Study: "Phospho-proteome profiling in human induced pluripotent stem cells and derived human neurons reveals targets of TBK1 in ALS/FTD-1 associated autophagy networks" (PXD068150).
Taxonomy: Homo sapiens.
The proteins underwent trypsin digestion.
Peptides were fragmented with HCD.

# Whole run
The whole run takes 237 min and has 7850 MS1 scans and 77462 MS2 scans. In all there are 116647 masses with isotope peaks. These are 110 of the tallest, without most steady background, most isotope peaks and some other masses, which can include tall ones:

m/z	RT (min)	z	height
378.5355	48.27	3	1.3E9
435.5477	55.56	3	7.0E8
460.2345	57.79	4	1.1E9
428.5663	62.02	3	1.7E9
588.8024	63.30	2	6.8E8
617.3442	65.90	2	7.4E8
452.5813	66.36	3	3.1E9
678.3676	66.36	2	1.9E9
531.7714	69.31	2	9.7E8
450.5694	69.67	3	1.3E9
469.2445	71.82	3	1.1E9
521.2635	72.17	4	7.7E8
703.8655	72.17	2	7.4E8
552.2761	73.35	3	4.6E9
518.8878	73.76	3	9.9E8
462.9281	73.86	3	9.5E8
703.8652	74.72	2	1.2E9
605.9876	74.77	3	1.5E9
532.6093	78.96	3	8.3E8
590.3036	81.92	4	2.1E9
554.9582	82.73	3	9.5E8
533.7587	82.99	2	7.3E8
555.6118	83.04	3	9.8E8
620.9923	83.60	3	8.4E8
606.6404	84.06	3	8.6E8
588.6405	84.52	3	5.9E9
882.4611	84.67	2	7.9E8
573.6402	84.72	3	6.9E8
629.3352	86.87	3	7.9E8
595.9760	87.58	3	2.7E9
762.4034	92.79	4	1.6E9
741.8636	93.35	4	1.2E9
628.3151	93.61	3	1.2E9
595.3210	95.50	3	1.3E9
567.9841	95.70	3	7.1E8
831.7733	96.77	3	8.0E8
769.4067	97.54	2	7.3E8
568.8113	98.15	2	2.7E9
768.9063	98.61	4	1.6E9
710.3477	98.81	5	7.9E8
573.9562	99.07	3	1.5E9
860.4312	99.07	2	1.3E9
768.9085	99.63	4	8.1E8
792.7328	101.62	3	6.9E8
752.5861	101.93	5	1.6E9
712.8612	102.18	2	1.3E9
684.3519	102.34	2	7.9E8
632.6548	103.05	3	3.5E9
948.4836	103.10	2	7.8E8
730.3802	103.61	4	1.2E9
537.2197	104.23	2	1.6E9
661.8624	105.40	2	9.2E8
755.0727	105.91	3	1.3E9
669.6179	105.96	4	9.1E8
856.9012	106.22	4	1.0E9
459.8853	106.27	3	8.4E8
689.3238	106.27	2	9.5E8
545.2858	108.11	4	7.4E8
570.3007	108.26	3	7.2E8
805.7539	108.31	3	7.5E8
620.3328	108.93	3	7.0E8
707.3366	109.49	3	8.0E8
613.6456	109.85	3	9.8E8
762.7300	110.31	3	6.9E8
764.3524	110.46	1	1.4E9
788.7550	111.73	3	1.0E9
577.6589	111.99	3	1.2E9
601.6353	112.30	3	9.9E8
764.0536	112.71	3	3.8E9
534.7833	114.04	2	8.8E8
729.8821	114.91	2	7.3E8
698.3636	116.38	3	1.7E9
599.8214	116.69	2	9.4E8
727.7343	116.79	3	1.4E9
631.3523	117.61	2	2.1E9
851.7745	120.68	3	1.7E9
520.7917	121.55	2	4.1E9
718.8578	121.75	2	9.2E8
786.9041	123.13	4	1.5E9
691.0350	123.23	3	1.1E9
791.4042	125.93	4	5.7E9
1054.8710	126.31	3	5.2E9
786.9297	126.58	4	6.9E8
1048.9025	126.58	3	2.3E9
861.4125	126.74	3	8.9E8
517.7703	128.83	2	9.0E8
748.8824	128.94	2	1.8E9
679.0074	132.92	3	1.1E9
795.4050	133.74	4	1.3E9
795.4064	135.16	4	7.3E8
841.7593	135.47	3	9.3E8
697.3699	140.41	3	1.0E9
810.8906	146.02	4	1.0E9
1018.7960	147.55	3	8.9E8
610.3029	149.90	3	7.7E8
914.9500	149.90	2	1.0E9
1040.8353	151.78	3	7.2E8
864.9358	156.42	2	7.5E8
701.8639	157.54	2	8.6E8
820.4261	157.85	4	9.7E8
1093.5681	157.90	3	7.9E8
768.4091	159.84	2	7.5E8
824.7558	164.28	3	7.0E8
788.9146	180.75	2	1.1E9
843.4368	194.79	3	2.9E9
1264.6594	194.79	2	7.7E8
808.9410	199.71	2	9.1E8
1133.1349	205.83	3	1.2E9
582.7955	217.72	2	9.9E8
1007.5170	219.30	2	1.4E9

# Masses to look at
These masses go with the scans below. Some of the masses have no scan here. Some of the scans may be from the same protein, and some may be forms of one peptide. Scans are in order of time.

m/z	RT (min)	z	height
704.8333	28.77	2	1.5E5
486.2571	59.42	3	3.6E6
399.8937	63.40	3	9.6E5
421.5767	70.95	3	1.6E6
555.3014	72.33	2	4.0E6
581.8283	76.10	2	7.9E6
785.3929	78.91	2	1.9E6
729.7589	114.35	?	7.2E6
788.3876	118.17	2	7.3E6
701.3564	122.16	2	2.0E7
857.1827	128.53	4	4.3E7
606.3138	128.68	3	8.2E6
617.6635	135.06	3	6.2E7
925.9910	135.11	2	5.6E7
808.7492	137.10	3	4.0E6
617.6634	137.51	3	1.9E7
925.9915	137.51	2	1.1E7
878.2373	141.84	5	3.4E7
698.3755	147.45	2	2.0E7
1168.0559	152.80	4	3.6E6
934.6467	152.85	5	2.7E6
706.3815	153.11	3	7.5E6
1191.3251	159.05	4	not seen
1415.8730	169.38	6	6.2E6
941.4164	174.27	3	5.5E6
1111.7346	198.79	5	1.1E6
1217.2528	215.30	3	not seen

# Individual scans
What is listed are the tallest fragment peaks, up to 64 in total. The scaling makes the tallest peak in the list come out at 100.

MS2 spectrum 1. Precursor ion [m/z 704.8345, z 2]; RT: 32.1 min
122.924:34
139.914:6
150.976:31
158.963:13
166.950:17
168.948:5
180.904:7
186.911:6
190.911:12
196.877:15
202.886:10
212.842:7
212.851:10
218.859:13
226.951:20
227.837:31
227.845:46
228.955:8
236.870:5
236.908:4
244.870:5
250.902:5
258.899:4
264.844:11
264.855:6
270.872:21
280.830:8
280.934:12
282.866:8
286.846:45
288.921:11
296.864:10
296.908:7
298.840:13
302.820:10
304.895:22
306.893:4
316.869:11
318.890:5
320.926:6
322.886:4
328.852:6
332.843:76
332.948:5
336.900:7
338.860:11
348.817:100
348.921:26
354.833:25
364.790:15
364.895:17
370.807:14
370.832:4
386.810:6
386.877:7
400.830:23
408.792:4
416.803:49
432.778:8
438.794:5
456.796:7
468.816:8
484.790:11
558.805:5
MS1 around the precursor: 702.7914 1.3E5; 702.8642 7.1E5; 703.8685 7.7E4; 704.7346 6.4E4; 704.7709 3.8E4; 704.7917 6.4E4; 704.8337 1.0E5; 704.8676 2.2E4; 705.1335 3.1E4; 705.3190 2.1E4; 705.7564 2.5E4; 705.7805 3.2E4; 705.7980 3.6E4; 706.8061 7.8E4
Identified fragments: nothing assigned
First choice: no reliable match

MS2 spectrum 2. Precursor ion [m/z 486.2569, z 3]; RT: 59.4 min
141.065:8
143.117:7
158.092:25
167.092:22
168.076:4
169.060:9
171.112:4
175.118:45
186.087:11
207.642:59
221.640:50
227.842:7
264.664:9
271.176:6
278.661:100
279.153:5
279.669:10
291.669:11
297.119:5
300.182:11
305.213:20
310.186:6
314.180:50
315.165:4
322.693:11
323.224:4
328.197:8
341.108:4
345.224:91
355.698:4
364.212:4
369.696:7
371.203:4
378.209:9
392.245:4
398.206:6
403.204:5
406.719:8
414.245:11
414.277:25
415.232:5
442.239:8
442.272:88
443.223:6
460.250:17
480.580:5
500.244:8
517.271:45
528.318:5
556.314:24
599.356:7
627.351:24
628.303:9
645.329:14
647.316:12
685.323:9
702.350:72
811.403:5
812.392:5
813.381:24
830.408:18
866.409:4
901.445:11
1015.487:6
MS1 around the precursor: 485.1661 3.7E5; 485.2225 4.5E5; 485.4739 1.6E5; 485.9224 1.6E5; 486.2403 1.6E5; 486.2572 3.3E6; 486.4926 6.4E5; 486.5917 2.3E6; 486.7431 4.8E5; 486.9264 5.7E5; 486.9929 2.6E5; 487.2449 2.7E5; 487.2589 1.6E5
Identified fragments:
| m/z | ion |
|---|---|
| 175.118 | y(1) |
| 345.224 | y(3) |
| 460.250 | y(4) |
| 517.271 | y(5) |
| 645.329 | y(6) |
| 702.350 | y(7) |
| 830.408 | y(8) |
| 901.445 | y(9) |
| 1015.487 | y(10) |
| 442.272 | b(1) |
| 221.640 | b(1)++ |
| 556.314 | b(2) |
| 278.661 | b(2)++ |
| 627.351 | b(3) |
| 314.180 | b(3)++ |
| 378.209 | b(4)++ |
| 406.719 | b(5)++ |
| 158.092 | y(1)-NH3 |
| 271.176 | y(2)-NH3 |
| 328.197 | y(3)-NH3 |
| 442.239 | y(4)-H2O |
| 443.223 | y(4)-NH3 |
| 500.244 | y(5)-NH3 |
| 628.303 | y(6)-NH3 |
| 685.323 | y(7)-NH3 |
| 813.381 | y(8)-NH3 |
| 369.696 | b(4)-NH3++ |
| 398.206 | b(5)-NH3++ |
| 414.277 | a(1) |
| 528.318 | a(2) |
| 599.356 | a(3) |
| 480.580 | precursor-NH3+++ |
| 143.117 | int(GL-CO) |
| 171.112 | int(GL) |
| 186.087 | int(NA) |
| 305.213 | cleaved tag |
First choice: (+304.21)-HNAQGQGN(+0.98)GLR
Match confidence: 99%
Alternatives: nothing close

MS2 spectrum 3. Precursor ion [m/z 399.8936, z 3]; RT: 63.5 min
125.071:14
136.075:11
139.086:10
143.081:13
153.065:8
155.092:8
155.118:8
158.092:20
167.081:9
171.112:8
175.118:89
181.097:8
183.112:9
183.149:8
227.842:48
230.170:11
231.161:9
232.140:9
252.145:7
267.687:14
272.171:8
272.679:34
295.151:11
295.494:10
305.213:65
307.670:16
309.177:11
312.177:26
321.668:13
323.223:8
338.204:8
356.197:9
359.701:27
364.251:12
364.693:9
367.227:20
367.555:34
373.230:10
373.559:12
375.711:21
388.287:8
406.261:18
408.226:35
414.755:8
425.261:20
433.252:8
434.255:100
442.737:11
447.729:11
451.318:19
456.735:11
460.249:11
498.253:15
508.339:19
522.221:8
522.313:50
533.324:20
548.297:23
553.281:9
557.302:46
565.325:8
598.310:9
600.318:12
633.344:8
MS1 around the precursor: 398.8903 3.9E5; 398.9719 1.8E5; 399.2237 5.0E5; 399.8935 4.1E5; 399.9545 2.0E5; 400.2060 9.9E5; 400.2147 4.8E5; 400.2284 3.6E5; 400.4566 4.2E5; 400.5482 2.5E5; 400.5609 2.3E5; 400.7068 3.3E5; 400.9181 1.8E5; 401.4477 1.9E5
Identified fragments:
| m/z | ion |
|---|---|
| 175.118 | y(1) |
| 312.177 | y(2) |
| 425.261 | y(3) |
| 522.313 | y(4) |
| 434.255 | b(1) |
| 548.297 | b(2) |
| 158.092 | y(1)-NH3 |
| 295.151 | y(2)-NH3 |
| 633.344 | y(5)-NH3 |
| 406.261 | a(1) |
| 305.213 | cleaved tag |
First choice: (+304.21)-ENQPIHR
Match confidence: 99%
Alternatives: nothing close

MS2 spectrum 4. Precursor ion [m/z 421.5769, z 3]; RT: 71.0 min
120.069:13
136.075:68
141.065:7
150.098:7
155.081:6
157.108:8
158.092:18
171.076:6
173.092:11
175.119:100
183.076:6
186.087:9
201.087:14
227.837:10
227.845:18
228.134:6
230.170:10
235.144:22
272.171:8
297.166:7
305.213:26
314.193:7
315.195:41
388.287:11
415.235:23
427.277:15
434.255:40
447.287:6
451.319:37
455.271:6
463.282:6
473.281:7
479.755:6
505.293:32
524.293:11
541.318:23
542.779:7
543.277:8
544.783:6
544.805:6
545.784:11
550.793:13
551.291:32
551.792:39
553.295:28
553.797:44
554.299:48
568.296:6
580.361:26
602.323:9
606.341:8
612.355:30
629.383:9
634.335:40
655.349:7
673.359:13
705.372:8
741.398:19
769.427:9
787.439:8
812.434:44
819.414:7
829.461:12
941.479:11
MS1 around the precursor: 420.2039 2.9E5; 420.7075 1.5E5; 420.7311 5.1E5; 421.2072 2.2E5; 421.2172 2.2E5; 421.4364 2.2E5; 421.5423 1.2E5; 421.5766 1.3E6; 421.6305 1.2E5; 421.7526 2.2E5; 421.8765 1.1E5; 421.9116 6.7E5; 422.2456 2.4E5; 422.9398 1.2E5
Identified fragments:
| m/z | ion |
|---|---|
| 175.119 | y(1) |
| 629.383 | y(5) |
| 315.195 | y(5)++ |
| 829.461 | y(7) |
| 415.235 | y(7)++ |
| 434.255 | b(1) |
| 505.293 | b(2) |
| 634.335 | b(3) |
| 705.372 | b(4) |
| 819.414 | b(5) |
| 544.805 | b(7)++ |
| 157.108 | y(1)-H2O |
| 158.092 | y(1)-NH3 |
| 314.193 | y(2)-NH3 |
| 427.277 | y(3)-NH3 |
| 541.318 | y(4)-NH3 |
| 612.355 | y(5)-NH3 |
| 741.398 | y(6)-NH3 |
| 812.434 | y(7)-NH3 |
| 606.341 | a(3) |
| 173.092 | int(AE-CO) |
| 183.076 | int(AE-H2O) |
| 186.087 | int(AN) |
| 201.087 | int(AE) |
| 228.134 | int(NL) |
| 455.271 | int(ANLR) |
| 305.213 | cleaved tag |
First choice: (+304.21)-EAEANLRR
Match confidence: 99%
Alternatives: nothing close

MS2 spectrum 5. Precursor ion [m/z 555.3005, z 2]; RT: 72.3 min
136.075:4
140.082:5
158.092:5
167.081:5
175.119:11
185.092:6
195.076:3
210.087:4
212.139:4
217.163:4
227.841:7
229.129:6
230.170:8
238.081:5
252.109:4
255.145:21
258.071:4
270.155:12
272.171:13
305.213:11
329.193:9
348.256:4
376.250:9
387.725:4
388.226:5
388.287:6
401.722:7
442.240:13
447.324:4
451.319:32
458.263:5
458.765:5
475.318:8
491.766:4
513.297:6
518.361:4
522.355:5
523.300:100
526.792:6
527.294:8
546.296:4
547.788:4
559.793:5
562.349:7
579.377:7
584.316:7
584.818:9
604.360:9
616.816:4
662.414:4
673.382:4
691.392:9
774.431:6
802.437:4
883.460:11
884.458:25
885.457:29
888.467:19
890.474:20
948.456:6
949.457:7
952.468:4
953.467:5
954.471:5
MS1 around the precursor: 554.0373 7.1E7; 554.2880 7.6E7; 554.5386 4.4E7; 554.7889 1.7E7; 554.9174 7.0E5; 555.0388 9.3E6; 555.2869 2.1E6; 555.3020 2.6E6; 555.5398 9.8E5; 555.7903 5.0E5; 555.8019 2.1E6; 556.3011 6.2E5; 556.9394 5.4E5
Identified fragments:
| m/z | ion |
|---|---|
| 175.119 | y(1) |
| 272.171 | y(2) |
| 376.250 | b(1) |
| 475.318 | b(2) |
| 604.360 | b(3) |
| 691.392 | b(4) |
| 158.092 | y(1)-NH3 |
| 255.145 | y(2)-NH3 |
| 442.240 | y(4)-CH4SO |
| 673.382 | b(4)-H2O |
| 774.431 | b(5)-CH4SO |
| 348.256 | a(1) |
| 447.324 | a(2) |
| 523.300 | precursor-CH4SO++ |
| 546.296 | precursor-H2O++ |
| 305.213 | cleaved tag |
First choice: (+304.21)-AVESM(+15.99)PR
Match confidence: 99%
Alternatives: nothing close

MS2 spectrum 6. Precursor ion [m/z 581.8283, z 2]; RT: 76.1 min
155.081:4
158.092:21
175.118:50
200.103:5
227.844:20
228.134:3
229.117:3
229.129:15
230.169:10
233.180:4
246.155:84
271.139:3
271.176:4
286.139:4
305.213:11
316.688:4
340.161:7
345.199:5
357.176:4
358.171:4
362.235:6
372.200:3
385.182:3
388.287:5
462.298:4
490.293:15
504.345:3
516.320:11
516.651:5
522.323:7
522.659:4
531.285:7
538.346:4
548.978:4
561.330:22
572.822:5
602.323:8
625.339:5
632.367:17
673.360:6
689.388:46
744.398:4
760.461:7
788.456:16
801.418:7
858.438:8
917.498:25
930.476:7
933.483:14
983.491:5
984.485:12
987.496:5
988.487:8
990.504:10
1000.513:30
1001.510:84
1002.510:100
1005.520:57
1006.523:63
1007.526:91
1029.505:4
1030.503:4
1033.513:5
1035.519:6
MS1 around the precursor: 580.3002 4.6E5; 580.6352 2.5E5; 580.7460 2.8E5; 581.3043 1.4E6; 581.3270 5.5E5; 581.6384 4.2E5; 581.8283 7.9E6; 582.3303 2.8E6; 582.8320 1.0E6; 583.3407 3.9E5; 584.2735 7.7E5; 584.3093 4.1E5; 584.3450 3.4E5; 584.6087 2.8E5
Identified fragments:
| m/z | ion |
|---|---|
| 175.118 | y(1) |
| 246.155 | y(2) |
| 531.285 | y(5) |
| 602.323 | y(6) |
| 673.360 | y(7) |
| 744.398 | y(8) |
| 801.418 | y(9) |
| 362.235 | b(1) |
| 490.293 | b(3) |
| 561.330 | b(4) |
| 632.367 | b(5) |
| 689.388 | b(6) |
| 788.456 | b(7) |
| 917.498 | b(8) |
| 158.092 | y(1)-NH3 |
| 229.129 | y(2)-NH3 |
| 358.171 | y(3)-NH3 |
| 462.298 | a(3) |
| 760.461 | a(7) |
| 572.822 | precursor-H2O++ |
| 200.103 | int(GAA) |
| 228.134 | int(AGV) |
| 271.139 | int(GAAA) |
| 286.139 | int(GVE) |
| 357.176 | int(AGVE) |
| 305.213 | cleaved tag |
First choice: (+304.21)-GGAAAGVEAR
Match confidence: 99%
Alternatives: nothing close

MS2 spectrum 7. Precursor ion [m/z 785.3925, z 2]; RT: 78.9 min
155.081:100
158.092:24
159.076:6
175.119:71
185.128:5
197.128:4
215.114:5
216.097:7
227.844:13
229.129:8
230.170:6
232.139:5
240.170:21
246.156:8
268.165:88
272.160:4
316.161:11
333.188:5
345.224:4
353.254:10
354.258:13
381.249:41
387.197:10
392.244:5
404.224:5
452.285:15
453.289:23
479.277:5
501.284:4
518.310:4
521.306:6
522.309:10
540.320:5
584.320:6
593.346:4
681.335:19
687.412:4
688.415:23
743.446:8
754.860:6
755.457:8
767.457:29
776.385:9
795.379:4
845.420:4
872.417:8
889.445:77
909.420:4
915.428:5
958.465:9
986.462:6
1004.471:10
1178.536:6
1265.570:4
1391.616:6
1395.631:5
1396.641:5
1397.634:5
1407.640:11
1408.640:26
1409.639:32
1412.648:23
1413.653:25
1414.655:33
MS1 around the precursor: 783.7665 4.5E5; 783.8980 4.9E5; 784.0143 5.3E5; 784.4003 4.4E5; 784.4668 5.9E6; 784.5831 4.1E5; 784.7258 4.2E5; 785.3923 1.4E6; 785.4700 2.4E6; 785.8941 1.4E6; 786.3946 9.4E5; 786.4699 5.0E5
Identified fragments:
| m/z | ion |
|---|---|
| 175.119 | y(1) |
| 232.139 | y(2) |
| 345.224 | y(3) |
| 889.445 | y(8) |
| 1004.471 | y(9) |
| 1178.536 | y(11) |
| 392.244 | b(1) |
| 479.277 | b(2) |
| 681.335 | b(4) |
| 795.379 | b(5) |
| 909.420 | b(6) |
| 158.092 | y(1)-NH3 |
| 215.114 | y(2)-NH3 |
| 872.417 | y(8)-NH3 |
| 986.462 | y(9)-H2O |
| 776.385 | precursor-H2O++ |
| 272.160 | int(TLG) |
First choice: (+304.21)-SSSDNNTNTLGR
Match confidence: 99%
Alternatives: nothing close

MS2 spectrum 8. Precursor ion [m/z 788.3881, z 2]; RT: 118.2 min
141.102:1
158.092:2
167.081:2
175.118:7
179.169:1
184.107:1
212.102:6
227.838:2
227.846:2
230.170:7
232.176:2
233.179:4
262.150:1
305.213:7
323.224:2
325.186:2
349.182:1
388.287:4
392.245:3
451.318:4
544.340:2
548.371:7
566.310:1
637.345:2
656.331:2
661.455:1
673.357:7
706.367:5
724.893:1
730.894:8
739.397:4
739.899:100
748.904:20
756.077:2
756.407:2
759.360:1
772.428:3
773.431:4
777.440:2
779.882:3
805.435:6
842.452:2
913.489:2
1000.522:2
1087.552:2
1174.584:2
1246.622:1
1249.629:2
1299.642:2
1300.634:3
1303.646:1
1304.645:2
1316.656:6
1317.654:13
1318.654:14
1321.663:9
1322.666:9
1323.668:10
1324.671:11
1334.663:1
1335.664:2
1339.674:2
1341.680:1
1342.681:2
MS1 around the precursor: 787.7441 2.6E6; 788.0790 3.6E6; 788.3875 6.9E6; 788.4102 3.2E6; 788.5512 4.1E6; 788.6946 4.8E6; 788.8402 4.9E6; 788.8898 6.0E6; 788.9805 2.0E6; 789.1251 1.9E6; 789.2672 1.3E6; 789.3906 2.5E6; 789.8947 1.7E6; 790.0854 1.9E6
Identified fragments:
| m/z | ion |
|---|---|
| 175.118 | y(1) |
| 262.150 | y(2) |
| 349.182 | y(3) |
| 673.357 | y(6) |
| 772.428 | y(7) |
| 392.245 | b(1) |
| 566.310 | b(3) |
| 637.345 | b(4) |
| 158.092 | y(1)-NH3 |
| 656.331 | y(6)-NH3 |
| 706.367 | b(5)-H3PO4 |
| 805.435 | b(6)-H3PO4 |
| 739.397 | precursor-H3PO4++ |
| 305.213 | cleaved tag |
First choice: (+304.21)-SSSAS(+79.97)VPNLSSR
Match confidence: 90%
Alternatives: nothing close

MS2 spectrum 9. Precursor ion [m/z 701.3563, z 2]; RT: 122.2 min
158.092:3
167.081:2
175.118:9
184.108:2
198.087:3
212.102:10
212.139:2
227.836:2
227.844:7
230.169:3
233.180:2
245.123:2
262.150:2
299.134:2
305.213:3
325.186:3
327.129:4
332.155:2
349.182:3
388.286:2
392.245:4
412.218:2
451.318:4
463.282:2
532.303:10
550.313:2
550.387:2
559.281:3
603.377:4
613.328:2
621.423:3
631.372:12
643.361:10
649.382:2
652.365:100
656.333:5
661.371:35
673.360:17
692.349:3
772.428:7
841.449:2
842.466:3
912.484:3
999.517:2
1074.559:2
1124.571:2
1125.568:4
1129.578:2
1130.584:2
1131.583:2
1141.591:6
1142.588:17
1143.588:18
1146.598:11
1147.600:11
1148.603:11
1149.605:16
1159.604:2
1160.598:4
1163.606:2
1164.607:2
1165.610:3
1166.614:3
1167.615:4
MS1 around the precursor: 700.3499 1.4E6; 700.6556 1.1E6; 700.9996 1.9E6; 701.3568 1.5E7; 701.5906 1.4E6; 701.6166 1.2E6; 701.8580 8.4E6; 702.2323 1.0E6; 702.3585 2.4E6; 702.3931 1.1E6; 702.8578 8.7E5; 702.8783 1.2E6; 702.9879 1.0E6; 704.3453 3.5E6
Compared with scan 8, the neutral mass is about 174.06 Da lighter. Recurring here: that scan's b(1), y(1), y(2), y(3), y(6) and y(7). Shifted by that mass: scan 8's b(4) to 463.282 (b(2) here).
Identified fragments:
| m/z | ion |
|---|---|
| 175.118 | y(1) |
| 262.150 | y(2) |
| 349.182 | y(3) |
| 673.360 | y(6) |
| 772.428 | y(7) |
| 392.245 | b(1) |
| 463.282 | b(2) |
| 158.092 | y(1)-NH3 |
| 245.123 | y(2)-NH3 |
| 332.155 | y(3)-NH3 |
| 559.281 | y(5)-NH3 |
| 656.333 | y(6)-NH3 |
| 841.449 | y(8)-H3PO4 |
| 912.484 | y(9)-H3PO4 |
| 532.303 | b(3)-H3PO4 |
| 631.372 | b(4)-H3PO4 |
| 842.466 | b(6)-H3PO4 |
| 652.365 | precursor-H3PO4++ |
| 692.349 | precursor-H2O++ |
| 184.108 | int(PN-CO) |
| 212.102 | int(PN) |
| 325.186 | int(PNL) |
| 412.218 | int(PNLS) |
| 305.213 | cleaved tag |
First choice: (+304.21)-SAS(+79.97)VPNLSSR
Match confidence: 99%
Alternatives: nothing close

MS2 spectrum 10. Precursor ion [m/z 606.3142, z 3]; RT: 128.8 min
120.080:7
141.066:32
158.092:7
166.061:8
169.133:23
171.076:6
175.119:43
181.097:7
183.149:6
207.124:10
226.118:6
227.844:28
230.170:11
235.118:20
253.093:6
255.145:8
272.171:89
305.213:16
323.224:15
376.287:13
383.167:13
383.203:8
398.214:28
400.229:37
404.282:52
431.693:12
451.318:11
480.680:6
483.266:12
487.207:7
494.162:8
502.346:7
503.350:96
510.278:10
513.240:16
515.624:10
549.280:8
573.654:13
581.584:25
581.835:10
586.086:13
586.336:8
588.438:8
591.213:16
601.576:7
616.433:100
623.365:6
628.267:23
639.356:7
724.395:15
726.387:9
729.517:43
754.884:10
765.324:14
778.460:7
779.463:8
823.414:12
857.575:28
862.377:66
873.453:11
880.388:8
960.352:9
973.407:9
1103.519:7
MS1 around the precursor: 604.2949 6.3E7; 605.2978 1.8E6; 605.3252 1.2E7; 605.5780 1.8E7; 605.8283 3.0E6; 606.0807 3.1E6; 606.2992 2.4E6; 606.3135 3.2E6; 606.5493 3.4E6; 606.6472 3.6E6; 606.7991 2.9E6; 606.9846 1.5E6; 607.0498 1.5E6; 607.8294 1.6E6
Identified fragments:
| m/z | ion |
|---|---|
| 175.119 | y(1) |
| 272.171 | y(2) |
| 960.352 | y(8) |
| 480.680 | y(8)++ |
| 404.282 | b(1) |
| 503.350 | b(2) |
| 616.433 | b(3) |
| 729.517 | b(4) |
| 857.575 | b(5) |
| 158.092 | y(1)-NH3 |
| 255.145 | y(2)-NH3 |
| 398.214 | y(4)-H3PO4 |
| 513.240 | y(5)-H3PO4 |
| 628.267 | y(6)-H3PO4 |
| 765.324 | y(7)-H3PO4 |
| 383.167 | y(7)-H3PO4++ |
| 862.377 | y(8)-H3PO4 |
| 431.693 | y(8)-H3PO4++ |
| 1103.519 | y(10)-H3PO4 |
| 724.395 | b(11)-H3PO4++ |
| 376.287 | a(1) |
| 588.438 | a(3) |
| 573.654 | precursor-H3PO4+++ |
| 207.124 | int(PH-CO) |
| 226.118 | int(QP) |
| 235.118 | int(PH) |
| 253.093 | int(HD) |
| 305.213 | cleaved tag |
First choice: (+304.21)-VVIIQPHDDGS(+79.97)PR
Match confidence: 99%
Alternatives: nothing close

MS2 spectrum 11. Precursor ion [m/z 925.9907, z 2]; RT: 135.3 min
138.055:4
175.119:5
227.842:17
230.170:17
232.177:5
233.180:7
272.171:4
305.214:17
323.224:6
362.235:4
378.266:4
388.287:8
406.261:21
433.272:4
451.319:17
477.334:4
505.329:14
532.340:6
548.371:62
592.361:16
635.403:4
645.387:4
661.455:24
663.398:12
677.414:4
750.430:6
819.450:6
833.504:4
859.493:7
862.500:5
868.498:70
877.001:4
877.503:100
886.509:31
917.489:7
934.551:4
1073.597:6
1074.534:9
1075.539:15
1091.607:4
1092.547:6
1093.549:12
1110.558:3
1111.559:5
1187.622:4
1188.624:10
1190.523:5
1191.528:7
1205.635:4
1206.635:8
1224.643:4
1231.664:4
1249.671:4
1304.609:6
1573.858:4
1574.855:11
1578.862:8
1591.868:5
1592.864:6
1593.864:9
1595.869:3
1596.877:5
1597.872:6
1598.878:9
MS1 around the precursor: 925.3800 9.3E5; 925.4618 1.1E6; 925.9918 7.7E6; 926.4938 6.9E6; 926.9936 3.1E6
Identified fragments:
| m/z | ion |
|---|---|
| 451.319 | y(1) |
| 548.371 | y(2) |
| 661.455 | y(3) |
| 833.504 | y(5) |
| 934.551 | y(6) |
| 406.261 | b(1) |
| 505.329 | b(2) |
| 592.361 | b(3) |
| 663.398 | b(4) |
| 750.430 | b(5) |
| 1190.523 | b(9) |
| 645.387 | b(4)-H2O |
| 819.450 | b(6)-H3PO4 |
| 1092.547 | b(9)-H3PO4 |
| 1205.635 | b(10)-H3PO4 |
| 378.266 | a(1) |
| 477.334 | a(2) |
| 635.403 | a(4) |
| 877.001 | precursor-H3PO4++ |
| 305.214 | cleaved tag |
First choice: (+304.21)-TVSASS(+79.97)TGDLPK(+304.21)
Match confidence: 95%
Alternatives: nothing close

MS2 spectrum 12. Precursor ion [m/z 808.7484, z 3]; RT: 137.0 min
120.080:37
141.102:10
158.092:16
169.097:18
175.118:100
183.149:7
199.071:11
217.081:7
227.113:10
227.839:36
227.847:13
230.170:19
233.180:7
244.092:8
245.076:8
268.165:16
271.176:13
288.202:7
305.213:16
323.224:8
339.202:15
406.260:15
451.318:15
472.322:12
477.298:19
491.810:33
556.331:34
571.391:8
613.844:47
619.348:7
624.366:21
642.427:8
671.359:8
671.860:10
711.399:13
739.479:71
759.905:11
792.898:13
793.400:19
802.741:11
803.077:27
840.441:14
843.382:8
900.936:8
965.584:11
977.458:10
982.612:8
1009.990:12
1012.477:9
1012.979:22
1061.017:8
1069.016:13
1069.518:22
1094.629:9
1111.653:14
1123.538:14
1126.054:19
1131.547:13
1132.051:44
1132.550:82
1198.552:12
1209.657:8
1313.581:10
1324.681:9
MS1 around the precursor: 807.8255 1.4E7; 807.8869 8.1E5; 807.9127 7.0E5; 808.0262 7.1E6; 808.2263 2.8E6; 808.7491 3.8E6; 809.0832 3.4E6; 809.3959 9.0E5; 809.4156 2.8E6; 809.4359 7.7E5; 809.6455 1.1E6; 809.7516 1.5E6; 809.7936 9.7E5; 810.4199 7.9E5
Identified fragments:
| m/z | ion |
|---|---|
| 175.118 | y(1) |
| 288.202 | y(2) |
| 472.322 | y(4) |
| 571.391 | y(5) |
| 642.427 | y(6) |
| 739.479 | y(7) |
| 982.612 | y(9) |
| 491.810 | y(9)++ |
| 1111.653 | y(10) |
| 556.331 | y(10)++ |
| 613.844 | y(11)++ |
| 671.359 | y(12)++ |
| 792.898 | y(14)++ |
| 900.936 | y(16)++ |
| 1009.990 | y(18)++ |
| 406.260 | b(1) |
| 477.298 | b(2) |
| 624.366 | b(3) |
| 711.399 | b(4) |
| 840.441 | b(5) |
| 1198.552 | b(8) |
| 1313.581 | b(9) |
| 843.382 | b(12)++ |
| 1012.477 | b(16)++ |
| 1069.016 | b(17)++ |
| 158.092 | y(1)-NH3 |
| 271.176 | y(2)-NH3 |
| 965.584 | y(9)-NH3 |
| 1094.629 | y(10)-NH3 |
| 1209.657 | y(11)-NH3 |
| 1324.681 | y(12)-NH3 |
| 802.741 | precursor-H2O+++ |
| 803.077 | precursor-NH3+++ |
| 141.102 | int(PA-CO) |
| 169.097 | int(PA) |
| 199.071 | int(SE-H2O) |
| 217.081 | int(SE) |
| 244.092 | int(EN) |
| 245.076 | int(ED) |
| 268.165 | int(PAV) |
| 339.202 | int(PAVA) |
| 120.080 | imm F |
| 305.213 | cleaved tag |
| 671.860 | y(12)++ 13C |
| 793.400 | y(14)++ 13C |
| 1012.979 | b(16)++ 13C |
| 1069.518 | b(17)++ 13C |
First choice: (+304.21)-TAFSENEDDESRPAVALIR
Match confidence: 99%
Alternatives: nothing close

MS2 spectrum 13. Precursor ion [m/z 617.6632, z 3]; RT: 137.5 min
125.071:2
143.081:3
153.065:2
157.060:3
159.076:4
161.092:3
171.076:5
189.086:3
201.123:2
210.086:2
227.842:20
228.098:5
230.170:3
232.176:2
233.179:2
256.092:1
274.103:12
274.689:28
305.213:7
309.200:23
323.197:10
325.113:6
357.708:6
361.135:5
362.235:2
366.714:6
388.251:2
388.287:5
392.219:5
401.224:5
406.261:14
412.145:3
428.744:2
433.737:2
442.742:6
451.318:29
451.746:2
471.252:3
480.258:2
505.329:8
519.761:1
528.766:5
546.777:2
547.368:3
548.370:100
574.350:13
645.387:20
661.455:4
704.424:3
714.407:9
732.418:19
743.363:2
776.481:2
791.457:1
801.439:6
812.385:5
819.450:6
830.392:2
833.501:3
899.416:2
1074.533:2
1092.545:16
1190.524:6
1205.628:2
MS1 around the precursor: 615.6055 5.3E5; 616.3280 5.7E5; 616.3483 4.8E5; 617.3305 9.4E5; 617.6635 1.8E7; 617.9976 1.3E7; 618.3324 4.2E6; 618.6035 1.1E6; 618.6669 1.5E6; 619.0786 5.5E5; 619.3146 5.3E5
Same neutral mass as scan 11, in a different charge state, but 2 min later. A modification may sit on another residue here, which would move the fragments between the two sites. Shared peaks include that scan's b(1), b(2), b(9), y(1), y(2), y(3) and y(5).
Identified fragments:
| m/z | ion |
|---|---|
| 451.318 | y(1) |
| 548.370 | y(2) |
| 274.689 | y(2)++ |
| 661.455 | y(3) |
| 776.481 | y(4) |
| 833.501 | y(5) |
| 406.261 | b(1) |
| 505.329 | b(2) |
| 743.363 | b(4) |
| 830.392 | b(5) |
| 1190.524 | b(9) |
| 574.350 | b(3)-H3PO4 |
| 645.387 | b(4)-H3PO4 |
| 732.418 | b(5)-H3PO4 |
| 812.385 | b(5)-H2O |
| 819.450 | b(6)-H3PO4 |
| 899.416 | b(6)-H2O |
| 1092.545 | b(9)-H3PO4 |
| 1205.628 | b(10)-H3PO4 |
| 159.076 | int(AS) |
| 161.092 | int(ST-CO) |
| 171.076 | int(ST-H2O) |
| 189.086 | int(ST) |
| 256.092 | int(TGD-H2O) |
| 274.103 | int(TGD) |
| 361.135 | int(STGD) |
| 305.213 | cleaved tag |
First choice: (+304.21)-TVS(+79.97)ASSTGDLPK(+304.21)
Match confidence: 99%
Alternatives: nothing close

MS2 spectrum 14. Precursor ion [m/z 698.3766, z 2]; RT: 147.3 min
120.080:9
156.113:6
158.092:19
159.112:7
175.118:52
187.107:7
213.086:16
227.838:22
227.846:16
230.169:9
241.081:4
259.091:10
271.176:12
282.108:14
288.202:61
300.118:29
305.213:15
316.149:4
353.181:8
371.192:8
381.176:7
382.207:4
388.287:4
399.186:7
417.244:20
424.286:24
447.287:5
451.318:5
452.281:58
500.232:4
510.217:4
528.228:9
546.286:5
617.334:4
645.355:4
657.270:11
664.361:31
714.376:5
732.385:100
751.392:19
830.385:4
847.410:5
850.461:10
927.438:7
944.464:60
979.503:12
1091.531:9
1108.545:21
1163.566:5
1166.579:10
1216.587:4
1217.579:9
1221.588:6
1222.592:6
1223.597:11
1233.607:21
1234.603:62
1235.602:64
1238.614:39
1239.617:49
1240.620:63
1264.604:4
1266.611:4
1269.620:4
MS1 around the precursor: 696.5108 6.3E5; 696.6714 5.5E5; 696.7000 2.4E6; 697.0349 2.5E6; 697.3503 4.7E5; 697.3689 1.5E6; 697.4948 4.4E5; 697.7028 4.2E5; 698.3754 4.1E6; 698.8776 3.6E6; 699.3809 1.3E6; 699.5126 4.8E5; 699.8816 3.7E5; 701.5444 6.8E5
Identified fragments:
| m/z | ion |
|---|---|
| 175.118 | y(1) |
| 288.202 | y(2) |
| 417.244 | y(3) |
| 546.286 | y(4) |
| 645.355 | y(5) |
| 732.385 | y(6) |
| 847.410 | y(7) |
| 944.464 | y(8) |
| 452.281 | b(1) |
| 664.361 | b(3) |
| 751.392 | b(4) |
| 850.461 | b(5) |
| 979.503 | b(6) |
| 1108.545 | b(7) |
| 158.092 | y(1)-NH3 |
| 271.176 | y(2)-NH3 |
| 714.376 | y(6)-H2O |
| 830.385 | y(7)-NH3 |
| 927.438 | y(8)-NH3 |
| 424.286 | a(1) |
| 159.112 | int(SV-CO) |
| 187.107 | int(SV) |
| 213.086 | int(PD) |
| 241.081 | int(EE-H2O) |
| 259.091 | int(EE) |
| 282.108 | int(PDS-H2O) |
| 300.118 | int(PDS) |
| 316.149 | int(SVE) |
| 399.186 | int(PDSV) |
| 528.228 | int(PDSVE) |
| 657.270 | int(PDSVEE) |
| 120.080 | imm F |
| 305.213 | cleaved tag |
First choice: (+304.21)-FPDSVEELR
Match confidence: 99%
Alternatives: nothing close

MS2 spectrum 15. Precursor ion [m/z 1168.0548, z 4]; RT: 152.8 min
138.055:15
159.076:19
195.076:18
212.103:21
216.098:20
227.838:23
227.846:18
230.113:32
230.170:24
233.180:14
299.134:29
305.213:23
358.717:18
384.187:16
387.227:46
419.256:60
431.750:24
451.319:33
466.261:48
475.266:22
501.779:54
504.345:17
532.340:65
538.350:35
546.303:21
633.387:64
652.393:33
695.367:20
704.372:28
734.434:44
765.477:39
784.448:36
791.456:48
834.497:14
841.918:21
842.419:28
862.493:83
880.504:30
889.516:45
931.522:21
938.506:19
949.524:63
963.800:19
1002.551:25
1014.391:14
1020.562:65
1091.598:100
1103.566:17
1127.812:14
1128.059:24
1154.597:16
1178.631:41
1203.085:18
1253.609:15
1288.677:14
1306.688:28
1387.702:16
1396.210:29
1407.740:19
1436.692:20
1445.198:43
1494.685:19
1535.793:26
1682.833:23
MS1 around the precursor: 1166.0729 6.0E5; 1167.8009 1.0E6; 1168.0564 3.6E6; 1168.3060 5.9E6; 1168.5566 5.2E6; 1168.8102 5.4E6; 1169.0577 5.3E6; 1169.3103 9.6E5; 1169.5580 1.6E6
Identified fragments:
| m/z | ion |
|---|---|
| 451.319 | y(1) |
| 538.350 | y(2) |
| 652.393 | y(3) |
| 765.477 | y(4) |
| 880.504 | y(5) |
| 938.506 | y(11)++ |
| 419.256 | b(1) |
| 532.340 | b(2) |
| 633.387 | b(3) |
| 734.434 | b(4) |
| 791.456 | b(5) |
| 862.493 | b(6) |
| 949.524 | b(7) |
| 1020.562 | b(8) |
| 1091.598 | b(9) |
| 1178.631 | b(10) |
| 1306.688 | b(11) |
| 1407.740 | b(12) |
| 1535.793 | b(13) |
| 1682.833 | b(14) |
| 431.750 | y(5)-H2O++ |
| 784.448 | y(9)-H3PO4++ |
| 889.516 | y(11)-H3PO4++ |
| 1203.085 | y(16)-H3PO4++ |
| 1253.609 | y(17)-H3PO4++ |
| 1445.198 | y(21)-H3PO4++ |
| 931.522 | b(7)-H2O |
| 1002.551 | b(8)-H2O |
| 1288.677 | b(11)-H2O |
| 504.345 | a(2) |
| 834.497 | a(6) |
| 159.076 | int(TG) |
| 212.103 | int(QT-H2O) |
| 216.098 | int(SQ) |
| 230.113 | int(QT) |
| 384.187 | int(PTGQ) |
| 305.213 | cleaved tag |
First choice: (+304.21)-NITTGASAASQTQM(+15.99)PTGQTGNC(+57.02)ES(+79.97)PLGS(+79.97)K(+304.21)EDLNSK(+304.21)
Match confidence: 95%
Alternatives: nothing close

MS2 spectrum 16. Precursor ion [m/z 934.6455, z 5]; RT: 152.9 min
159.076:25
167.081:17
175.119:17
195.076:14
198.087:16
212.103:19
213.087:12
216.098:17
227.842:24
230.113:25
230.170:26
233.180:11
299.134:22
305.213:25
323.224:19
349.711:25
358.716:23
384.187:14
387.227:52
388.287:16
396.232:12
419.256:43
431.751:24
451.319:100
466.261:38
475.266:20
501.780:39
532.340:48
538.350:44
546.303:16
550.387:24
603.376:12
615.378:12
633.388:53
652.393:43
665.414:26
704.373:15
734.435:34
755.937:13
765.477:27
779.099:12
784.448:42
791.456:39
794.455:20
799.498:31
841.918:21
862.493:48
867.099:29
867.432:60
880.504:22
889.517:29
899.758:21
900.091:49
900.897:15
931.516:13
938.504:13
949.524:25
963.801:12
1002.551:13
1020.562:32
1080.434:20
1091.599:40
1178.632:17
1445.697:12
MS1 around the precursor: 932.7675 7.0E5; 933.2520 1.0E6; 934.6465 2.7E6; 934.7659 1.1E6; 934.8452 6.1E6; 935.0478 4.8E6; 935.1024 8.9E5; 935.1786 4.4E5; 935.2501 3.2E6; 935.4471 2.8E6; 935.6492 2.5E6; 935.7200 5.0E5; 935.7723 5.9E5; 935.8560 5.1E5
The same neutral mass as scan 15, at another charge and at about the same time. The peaks in common include scan 15's b(9), b(10), y(1), y(2), y(3), y(4), y(5) and y(11)++.
Identified fragments:
| m/z | ion |
|---|---|
| 451.319 | y(1) |
| 538.350 | y(2) |
| 652.393 | y(3) |
| 765.477 | y(4) |
| 880.504 | y(5) |
| 938.504 | y(11)++ |
| 419.256 | b(1) |
| 532.340 | b(2) |
| 633.388 | b(3) |
| 734.435 | b(4) |
| 791.456 | b(5) |
| 862.493 | b(6) |
| 949.524 | b(7) |
| 1020.562 | b(8) |
| 1091.599 | b(9) |
| 1178.632 | b(10) |
| 431.751 | y(5)-H2O++ |
| 755.937 | y(8)-H3PO4++ |
| 784.448 | y(9)-H3PO4++ |
| 889.517 | y(11)-H3PO4++ |
| 615.378 | b(3)-H2O |
| 931.516 | b(7)-H2O |
| 1002.551 | b(8)-H2O |
| 159.076 | int(TG) |
| 198.087 | int(SQ-H2O) |
| 212.103 | int(QT-H2O) |
| 216.098 | int(SQ) |
| 230.113 | int(QT) |
| 384.187 | int(PTGQ) |
| 305.213 | cleaved tag |
First choice: (+304.21)-NITTGASAASQTQM(+15.99)PTGQTGNC(+57.02)ES(+79.97)PLGS(+79.97)K(+304.21)EDLNSK(+304.21)
Match confidence: 80%
Alternatives: (+304.21)-NITTGASAASQTQM(+15.99)PTGQT(+79.97)GNC(+57.02)ESPLGS(+79.97)K(+304.21)EDLNSK(+304.21) (prob. 10%); (+304.21)-NITTGASAASQTQM(+15.99)PT(+79.97)GQTGNC(+57.02)ESPLGS(+79.97)K(+304.21)EDLNSK(+304.21) (prob. 5%)

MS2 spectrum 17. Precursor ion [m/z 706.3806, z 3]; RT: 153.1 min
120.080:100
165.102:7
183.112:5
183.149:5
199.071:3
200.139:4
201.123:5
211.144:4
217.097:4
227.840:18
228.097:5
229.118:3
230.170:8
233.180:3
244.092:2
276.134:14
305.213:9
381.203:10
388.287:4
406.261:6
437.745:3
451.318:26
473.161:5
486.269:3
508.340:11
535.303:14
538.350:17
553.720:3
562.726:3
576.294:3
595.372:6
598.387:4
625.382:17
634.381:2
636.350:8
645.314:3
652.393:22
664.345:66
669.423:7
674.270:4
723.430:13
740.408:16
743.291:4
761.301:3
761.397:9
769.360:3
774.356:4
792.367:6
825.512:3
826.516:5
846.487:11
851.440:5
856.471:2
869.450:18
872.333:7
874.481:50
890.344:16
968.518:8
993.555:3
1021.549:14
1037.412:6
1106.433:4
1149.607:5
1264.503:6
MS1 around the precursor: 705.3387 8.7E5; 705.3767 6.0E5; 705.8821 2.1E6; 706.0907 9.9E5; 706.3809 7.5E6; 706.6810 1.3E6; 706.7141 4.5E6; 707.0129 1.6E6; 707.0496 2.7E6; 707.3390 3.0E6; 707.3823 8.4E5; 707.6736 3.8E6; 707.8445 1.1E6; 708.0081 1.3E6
Identified fragments:
| m/z | ion |
|---|---|
| 451.318 | y(1) |
| 538.350 | y(2) |
| 625.382 | y(3) |
| 740.408 | y(4) |
| 869.450 | y(5) |
| 968.518 | y(6) |
| 406.261 | b(1) |
| 535.303 | b(2) |
| 664.345 | b(3) |
| 761.397 | b(4) |
| 874.481 | b(5) |
| 1021.549 | b(6) |
| 1149.607 | b(7) |
| 851.440 | y(5)-H2O |
| 856.471 | b(5)-H2O |
| 636.350 | a(3) |
| 846.487 | a(5) |
| 993.555 | a(6) |
| 183.149 | int(PL-CO) |
| 201.123 | int(VE-CO) |
| 211.144 | int(PL) |
| 229.118 | int(VE) |
| 276.134 | int(FQ) |
| 486.269 | int(PLFQ) |
| 120.080 | imm F |
| 305.213 | cleaved tag |
First choice: (+304.21)-TEEPLFQVEDSSK(+304.21)
Match confidence: 99%
Alternatives: nothing close

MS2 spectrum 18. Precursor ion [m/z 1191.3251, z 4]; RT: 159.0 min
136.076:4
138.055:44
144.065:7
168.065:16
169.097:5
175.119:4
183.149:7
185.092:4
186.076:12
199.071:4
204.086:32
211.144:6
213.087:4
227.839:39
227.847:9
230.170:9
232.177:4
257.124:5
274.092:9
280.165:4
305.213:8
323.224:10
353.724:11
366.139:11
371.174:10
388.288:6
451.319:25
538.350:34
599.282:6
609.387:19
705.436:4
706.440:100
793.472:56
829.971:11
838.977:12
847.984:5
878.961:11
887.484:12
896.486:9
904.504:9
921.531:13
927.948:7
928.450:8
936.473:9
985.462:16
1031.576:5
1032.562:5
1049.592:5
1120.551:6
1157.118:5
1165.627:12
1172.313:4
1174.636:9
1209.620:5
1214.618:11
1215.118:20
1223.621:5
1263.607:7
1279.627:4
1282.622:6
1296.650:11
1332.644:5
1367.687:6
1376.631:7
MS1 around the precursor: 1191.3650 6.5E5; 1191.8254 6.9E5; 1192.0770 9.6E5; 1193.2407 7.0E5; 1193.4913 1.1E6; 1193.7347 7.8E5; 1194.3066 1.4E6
Identified fragments:
| m/z | ion |
|---|---|
| 451.319 | y(1) |
| 538.350 | y(2) |
| 609.387 | y(3) |
| 706.440 | y(4) |
| 353.724 | y(4)++ |
| 793.472 | y(5) |
| 921.531 | y(6) |
| 1049.592 | y(7) |
| 1296.650 | y(9) |
| 1367.687 | y(10) |
| 927.948 | b(12)++ |
| 904.504 | y(6)-NH3 |
| 1031.576 | y(7)-H2O |
| 1032.562 | y(7)-NH3 |
| 1279.627 | y(9)-NH3 |
| 878.961 | b(12)-H3PO4++ |
| 169.097 | int(PA) |
| 183.149 | int(PL-CO) |
| 185.092 | int(SP) |
| 211.144 | int(PL) |
| 213.087 | int(DP) |
| 257.124 | int(QQ) |
| 371.174 | int(PLC(+57.02)) |
| 599.282 | int(PLC(+57.02)VE) |
| 305.213 | cleaved tag |
| 928.450 | b(12)++ 13C |
First choice: (+304.21)-LRSRPQS(+79.97)LT(+79.97)HVDNGIVATDPLC(+57.02)VESNAASC(+57.02)QQSPASK(+304.21)
Match confidence: 20%
Alternatives: (+304.21)-LRS(+79.97)RPQS(+79.97)LTHVDNGIVATDPLC(+57.02)VESNAASC(+57.02)QQSPASK(+304.21) (prob. 10%); (+304.21)-LRS(+79.97)RPQSLT(+79.97)HVDNGIVATDPLC(+57.02)VESNAASC(+57.02)QQSPASK(+304.21) (prob. 10%); (+304.21)-LRSRPQSLT(+79.97)HVDNGIVATDPLC(+57.02)VES(+79.97)NAASC(+57.02)QQSPASK(+304.21) (prob. 10%)

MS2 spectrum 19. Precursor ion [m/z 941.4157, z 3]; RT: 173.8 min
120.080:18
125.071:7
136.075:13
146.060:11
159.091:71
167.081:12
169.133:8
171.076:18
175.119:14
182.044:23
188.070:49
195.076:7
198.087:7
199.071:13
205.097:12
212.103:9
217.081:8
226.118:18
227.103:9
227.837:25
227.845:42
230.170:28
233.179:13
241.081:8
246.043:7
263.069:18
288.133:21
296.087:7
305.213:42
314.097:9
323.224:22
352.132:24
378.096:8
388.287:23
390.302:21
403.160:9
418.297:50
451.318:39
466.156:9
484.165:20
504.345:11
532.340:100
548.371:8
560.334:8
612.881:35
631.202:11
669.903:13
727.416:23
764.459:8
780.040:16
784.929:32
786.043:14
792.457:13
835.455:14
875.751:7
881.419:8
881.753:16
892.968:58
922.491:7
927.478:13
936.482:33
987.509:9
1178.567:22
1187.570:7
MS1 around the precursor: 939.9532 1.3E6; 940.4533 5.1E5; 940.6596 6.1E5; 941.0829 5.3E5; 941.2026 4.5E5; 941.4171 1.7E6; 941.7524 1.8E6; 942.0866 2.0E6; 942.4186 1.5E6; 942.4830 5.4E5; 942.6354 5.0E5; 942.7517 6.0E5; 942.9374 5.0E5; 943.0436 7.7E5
Identified fragments:
| m/z | ion |
|---|---|
| 205.097 | y(1) |
| 352.132 | y(2) |
| 418.297 | b(1) |
| 532.340 | b(2) |
| 792.457 | b(4) |
| 612.881 | b(5)++ |
| 669.903 | b(6)++ |
| 727.416 | b(7)++ |
| 784.929 | b(8)++ |
| 835.455 | b(9)++ |
| 892.968 | b(10)++ |
| 936.482 | b(11)++ |
| 288.133 | y(2)-CH4SO |
| 403.160 | y(3)-CH4SO |
| 927.478 | b(11)-H2O++ |
| 390.302 | a(1) |
| 504.345 | a(2) |
| 764.459 | a(4) |
| 199.071 | int(DT-H2O) |
| 212.103 | int(NP) |
| 217.081 | int(DT) |
| 263.069 | int(DM(+15.99)) |
| 378.096 | int(DDM(+15.99)) |
| 922.491 | int(PYK(+304.21)ND) |
| 136.075 | imm Y |
| 159.091 | imm W |
| 305.213 | cleaved tag |
First choice: (+304.21)-LNPYK(+304.21)NDDTDSTS(+79.97)TDDM(+15.99)W
Match confidence: 40%
Alternatives: (+304.21)-LNPYK(+304.21)NDDTDS(+79.97)TSTDDM(+15.99)W (prob. 20%); (+304.21)-LNPYK(+304.21)NDDTDSTST(+79.97)DDM(+15.99)W (prob. 20%); (+304.21)-LNPYK(+304.21)NDDTDST(+79.97)STDDM(+15.99)W (prob. 20%)

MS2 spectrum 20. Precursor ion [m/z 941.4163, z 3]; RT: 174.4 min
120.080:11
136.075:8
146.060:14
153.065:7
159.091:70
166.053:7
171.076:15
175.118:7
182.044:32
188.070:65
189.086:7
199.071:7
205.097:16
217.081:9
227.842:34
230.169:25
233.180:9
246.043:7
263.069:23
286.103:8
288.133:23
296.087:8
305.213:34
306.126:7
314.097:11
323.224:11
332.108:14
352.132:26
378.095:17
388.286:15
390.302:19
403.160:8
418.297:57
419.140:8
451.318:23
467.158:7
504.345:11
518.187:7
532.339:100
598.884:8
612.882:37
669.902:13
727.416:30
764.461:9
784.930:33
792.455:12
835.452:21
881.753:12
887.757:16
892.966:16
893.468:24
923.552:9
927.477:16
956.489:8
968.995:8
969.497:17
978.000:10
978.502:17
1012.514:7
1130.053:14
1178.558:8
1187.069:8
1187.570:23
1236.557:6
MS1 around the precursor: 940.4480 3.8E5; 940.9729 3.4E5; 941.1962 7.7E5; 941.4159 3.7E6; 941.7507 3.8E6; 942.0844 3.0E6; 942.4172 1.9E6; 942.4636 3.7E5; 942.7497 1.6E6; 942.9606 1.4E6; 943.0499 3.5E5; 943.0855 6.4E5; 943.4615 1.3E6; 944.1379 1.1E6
Identified fragments:
| m/z | ion |
|---|---|
| 205.097 | y(1) |
| 352.132 | y(2) |
| 467.158 | y(3) |
| 418.297 | b(1) |
| 532.339 | b(2) |
| 792.455 | b(4) |
| 612.882 | b(5)++ |
| 669.902 | b(6)++ |
| 727.416 | b(7)++ |
| 784.930 | b(8)++ |
| 835.452 | b(9)++ |
| 892.966 | b(10)++ |
| 288.133 | y(2)-CH4SO |
| 403.160 | y(3)-CH4SO |
| 518.187 | y(4)-CH4SO |
| 927.477 | b(11)-H3PO4++ |
| 978.000 | b(12)-H3PO4++ |
| 1187.069 | b(16)-H3PO4++ |
| 390.302 | a(1) |
| 504.345 | a(2) |
| 764.461 | a(4) |
| 171.076 | int(TS-H2O) |
| 189.086 | int(TS) |
| 199.071 | int(DT-H2O) |
| 217.081 | int(DT) |
| 263.069 | int(DM(+15.99)) |
| 314.097 | int(DDT-H2O) |
| 332.108 | int(DDT) |
| 378.095 | int(DDM(+15.99)) |
| 419.140 | int(STDD) |
| 136.075 | imm Y |
| 159.091 | imm W |
| 305.213 | cleaved tag |
| 893.468 | b(10)++ 13C |
| 978.502 | b(12)-H3PO4++ 13C |
| 1187.570 | b(16)-H3PO4++ 13C |
First choice: (+304.21)-LNPYK(+304.21)NDDTDS(+79.97)TSTDDM(+15.99)W
Match confidence: 85%
Alternatives: (+304.21)-LNPYK(+304.21)NDDTDST(+79.97)STDDM(+15.99)W (prob. 10%)

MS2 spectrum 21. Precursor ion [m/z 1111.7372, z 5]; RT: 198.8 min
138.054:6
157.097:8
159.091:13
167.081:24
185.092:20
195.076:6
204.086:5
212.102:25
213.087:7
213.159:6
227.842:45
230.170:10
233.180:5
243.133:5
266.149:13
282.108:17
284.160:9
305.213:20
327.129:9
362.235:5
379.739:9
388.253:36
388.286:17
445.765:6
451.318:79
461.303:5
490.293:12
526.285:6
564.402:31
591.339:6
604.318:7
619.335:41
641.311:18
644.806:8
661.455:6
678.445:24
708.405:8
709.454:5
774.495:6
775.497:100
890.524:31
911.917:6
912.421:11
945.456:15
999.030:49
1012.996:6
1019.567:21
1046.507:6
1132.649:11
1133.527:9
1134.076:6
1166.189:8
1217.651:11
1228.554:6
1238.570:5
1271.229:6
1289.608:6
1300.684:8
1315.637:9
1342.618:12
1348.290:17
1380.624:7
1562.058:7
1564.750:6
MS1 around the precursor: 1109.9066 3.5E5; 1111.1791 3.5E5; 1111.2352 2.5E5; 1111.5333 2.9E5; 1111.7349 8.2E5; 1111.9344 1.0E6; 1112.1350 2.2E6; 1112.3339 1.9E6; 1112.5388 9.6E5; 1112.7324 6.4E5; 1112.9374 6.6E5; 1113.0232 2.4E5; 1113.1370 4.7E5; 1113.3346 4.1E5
Identified fragments:
| m/z | ion |
|---|---|
| 451.318 | y(1) |
| 564.402 | y(2) |
| 678.445 | y(3) |
| 775.497 | y(4) |
| 388.253 | y(4)++ |
| 890.524 | y(5) |
| 445.765 | y(5)++ |
| 1019.567 | y(6) |
| 1132.649 | y(7) |
| 708.405 | y(10)++ |
| 1380.624 | y(21)++ |
| 362.235 | b(1) |
| 490.293 | b(2) |
| 619.335 | b(3) |
| 945.456 | b(6) |
| 1046.507 | b(7) |
| 1564.750 | b(11) |
| 999.030 | b(12)++ |
| 1217.651 | b(16)++ |
| 379.739 | y(4)-NH3++ |
| 1300.684 | b(18)-H3PO4++ |
| 591.339 | a(3) |
| 157.097 | int(PS-CO) |
| 167.081 | int(PS-H2O) |
| 185.092 | int(PS) |
| 212.102 | int(PN) |
| 213.087 | int(PD) |
| 213.159 | int(VL) |
| 243.133 | int(LE) |
| 266.149 | int(PSV-H2O) |
| 284.160 | int(PSV) |
| 327.129 | int(PND) |
| 526.285 | int(PSVLE) |
| 641.311 | int(PSVLED) |
| 709.454 | int(YLK(+304.21)) |
| 159.091 | imm W |
| 305.213 | cleaved tag |
First choice: (+304.21)-GQEPNDTNQYLK(+304.21)PPSRPS(+79.97)PDSSES(+79.97)DWETLDPSVLEDPNLK(+304.21)
Match confidence: 20%
Alternatives: (+304.21)-GQEPNDTNQYLK(+304.21)PPSRPS(+79.97)PDSS(+79.97)ESDWETLDPSVLEDPNLK(+304.21) (prob. 20%); (+304.21)-GQEPNDTNQYLK(+304.21)PPSRPS(+79.97)PDS(+79.97)SESDWETLDPSVLEDPNLK(+304.21) (prob. 20%); (+304.21)-GQEPNDTNQYLK(+304.21)PPSRPS(+79.97)PDSSESDWET(+79.97)LDPSVLEDPNLK(+304.21) (prob. 10%)

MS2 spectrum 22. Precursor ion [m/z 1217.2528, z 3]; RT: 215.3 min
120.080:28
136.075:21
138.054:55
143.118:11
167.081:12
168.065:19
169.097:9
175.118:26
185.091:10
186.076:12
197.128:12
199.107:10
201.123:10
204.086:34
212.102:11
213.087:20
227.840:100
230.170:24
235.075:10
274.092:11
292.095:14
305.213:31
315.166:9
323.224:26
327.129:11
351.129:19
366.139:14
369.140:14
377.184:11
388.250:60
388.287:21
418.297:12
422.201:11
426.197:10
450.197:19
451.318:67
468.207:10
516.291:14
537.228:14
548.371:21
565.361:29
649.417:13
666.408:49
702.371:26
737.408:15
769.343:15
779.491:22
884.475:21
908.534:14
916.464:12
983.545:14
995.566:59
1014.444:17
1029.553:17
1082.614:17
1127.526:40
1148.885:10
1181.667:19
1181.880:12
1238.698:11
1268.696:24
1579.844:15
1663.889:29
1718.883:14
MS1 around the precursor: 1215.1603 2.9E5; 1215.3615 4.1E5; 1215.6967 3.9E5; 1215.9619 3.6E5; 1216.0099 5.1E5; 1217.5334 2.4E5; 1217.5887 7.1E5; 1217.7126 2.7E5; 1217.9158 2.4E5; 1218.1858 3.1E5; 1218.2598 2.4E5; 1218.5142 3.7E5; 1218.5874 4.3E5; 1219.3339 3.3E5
Identified fragments:
| m/z | ion |
|---|---|
| 451.318 | y(1) |
| 565.361 | y(2) |
| 666.408 | y(3) |
| 779.491 | y(4) |
| 908.534 | y(5) |
| 995.566 | y(6) |
| 1181.667 | y(8) |
| 1268.696 | y(9) |
| 1579.844 | y(12) |
| 769.343 | b(4) |
| 1014.444 | b(7) |
| 1127.526 | b(8) |
| 916.464 | b(7)-H3PO4 |
| 1029.553 | b(8)-H3PO4 |
| 1718.883 | b(15)-H3PO4 |
| 292.095 | int(SM(+15.99)G) |
| 305.213 | cleaved tag |
First choice: (+304.21)-T(+79.97)PGESSAISM(+15.99)GIVSVSS(+79.97)PDVSSVSELTNK(+304.21)
Match confidence: 60%
Alternatives: (+304.21)-T(+79.97)PGESSAISM(+15.99)GIVSVS(+79.97)SPDVSSVSELTNK(+304.21) (prob. 10%); (+304.21)-T(+79.97)PGESSAISM(+15.99)GIVS(+79.97)VSSPDVSSVSELTNK(+304.21) (prob. 10%); (+304.21)-T(+79.97)PGESSAIS(+79.97)M(+15.99)GIVSVSSPDVSSVSELTNK(+304.21) (prob. 5%)

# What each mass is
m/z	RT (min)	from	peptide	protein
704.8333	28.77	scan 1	unknown	-
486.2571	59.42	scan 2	(+304.21)-HNAQGQGN(+0.98)GLR	PPM1A
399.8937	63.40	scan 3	(+304.21)-ENQPIHR	SIPA1L2
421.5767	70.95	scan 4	(+304.21)-EAEANLRR	HECTD1
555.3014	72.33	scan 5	(+304.21)-AVESM(+15.99)PR	HECTD1
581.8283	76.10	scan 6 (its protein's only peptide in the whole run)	(+304.21)-GGAAAGVEAR	MTCH1 (rests on one peptide)
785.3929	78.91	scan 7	(+304.21)-SSSDNNTNTLGR	HECTD1
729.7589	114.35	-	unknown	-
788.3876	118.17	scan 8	(+304.21)-SSSAS(+79.97)VPNLSSR	HECTD1
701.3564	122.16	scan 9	(+304.21)-SAS(+79.97)VPNLSSR	HECTD1
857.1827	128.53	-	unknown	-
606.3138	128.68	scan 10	(+304.21)-VVIIQPHDDGS(+79.97)PR	SIPA1L2
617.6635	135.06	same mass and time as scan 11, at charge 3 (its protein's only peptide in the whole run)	(+304.21)-TVSASS(+79.97)TGDLPK(+304.21)	SRPK2 (rests on one peptide)
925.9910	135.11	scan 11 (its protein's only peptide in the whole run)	(+304.21)-TVSASS(+79.97)TGDLPK(+304.21)	SRPK2 (rests on one peptide)
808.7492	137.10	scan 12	(+304.21)-TAFSENEDDESRPAVALIR	HECTD1
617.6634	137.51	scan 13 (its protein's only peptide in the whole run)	(+304.21)-TVS(+79.97)ASSTGDLPK(+304.21)	SRPK2 (rests on one peptide)
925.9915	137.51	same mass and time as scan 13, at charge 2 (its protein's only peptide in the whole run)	(+304.21)-TVS(+79.97)ASSTGDLPK(+304.21)	SRPK2 (rests on one peptide)
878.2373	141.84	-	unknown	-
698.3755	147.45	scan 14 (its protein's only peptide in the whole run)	(+304.21)-FPDSVEELR	TOMM34 (rests on one peptide)
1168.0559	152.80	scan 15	(+304.21)-NITTGASAASQTQM(+15.99)PTGQTGNC(+57.02)ES(+79.97)PLGS(+79.97)K(+304.21)EDLNSK(+304.21)	SIPA1L2
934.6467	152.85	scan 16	(+304.21)-NITTGASAASQTQM(+15.99)PTGQTGNC(+57.02)ES(+79.97)PLGS(+79.97)K(+304.21)EDLNSK(+304.21) (site uncertain)	SIPA1L2
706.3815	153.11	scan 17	(+304.21)-TEEPLFQVEDSSK(+304.21)	AVL9
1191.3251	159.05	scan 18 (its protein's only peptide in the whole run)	(+304.21)-LRSRPQS(+79.97)LT(+79.97)HVDNGIVATDPLC(+57.02)VESNAASC(+57.02)QQSPASK(+304.21) (only a guess)	WNK3 (or a close relative), if the peptide is right (rests on one peptide)
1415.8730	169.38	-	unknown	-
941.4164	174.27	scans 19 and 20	(+304.21)-LNPYK(+304.21)NDDTDS(+79.97)TSTDDM(+15.99)W (site uncertain)	PPM1A
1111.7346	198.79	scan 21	(+304.21)-GQEPNDTNQYLK(+304.21)PPSRPS(+79.97)PDSSES(+79.97)DWETLDPSVLEDPNLK(+304.21) (only a guess)	AVL9, if the peptide is right
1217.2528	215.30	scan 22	(+304.21)-T(+79.97)PGESSAISM(+15.99)GIVSVSS(+79.97)PDVSSVSELTNK(+304.21) (site uncertain)	HECTD1

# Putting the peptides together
- Scans 2, 19 and 20: 2 peptides of Protein phosphatase 1A (PPM1A, P35813). These scans cover residues 13-23 and 365-382 of its 382 residues.
- Scans 3, 10, 15 and 16: 3 peptides of Signal-induced proliferation-associated 1-like protein 2 (SIPA1L2, Q9P2F8). These scans cover residues 356-390, 463-469 and 1019-1031 of its 1722 residues.
- Scans 4, 5, 7, 8, 9, 12 and 22: 7 peptides of E3 ubiquitin-protein ligase HECTD1 (HECTD1, Q9ULT8). These scans cover residues 847-853, 948-966, 1254-1261, 1472-1500, 1529-1540 and 1569-1580 of its 2610 residues.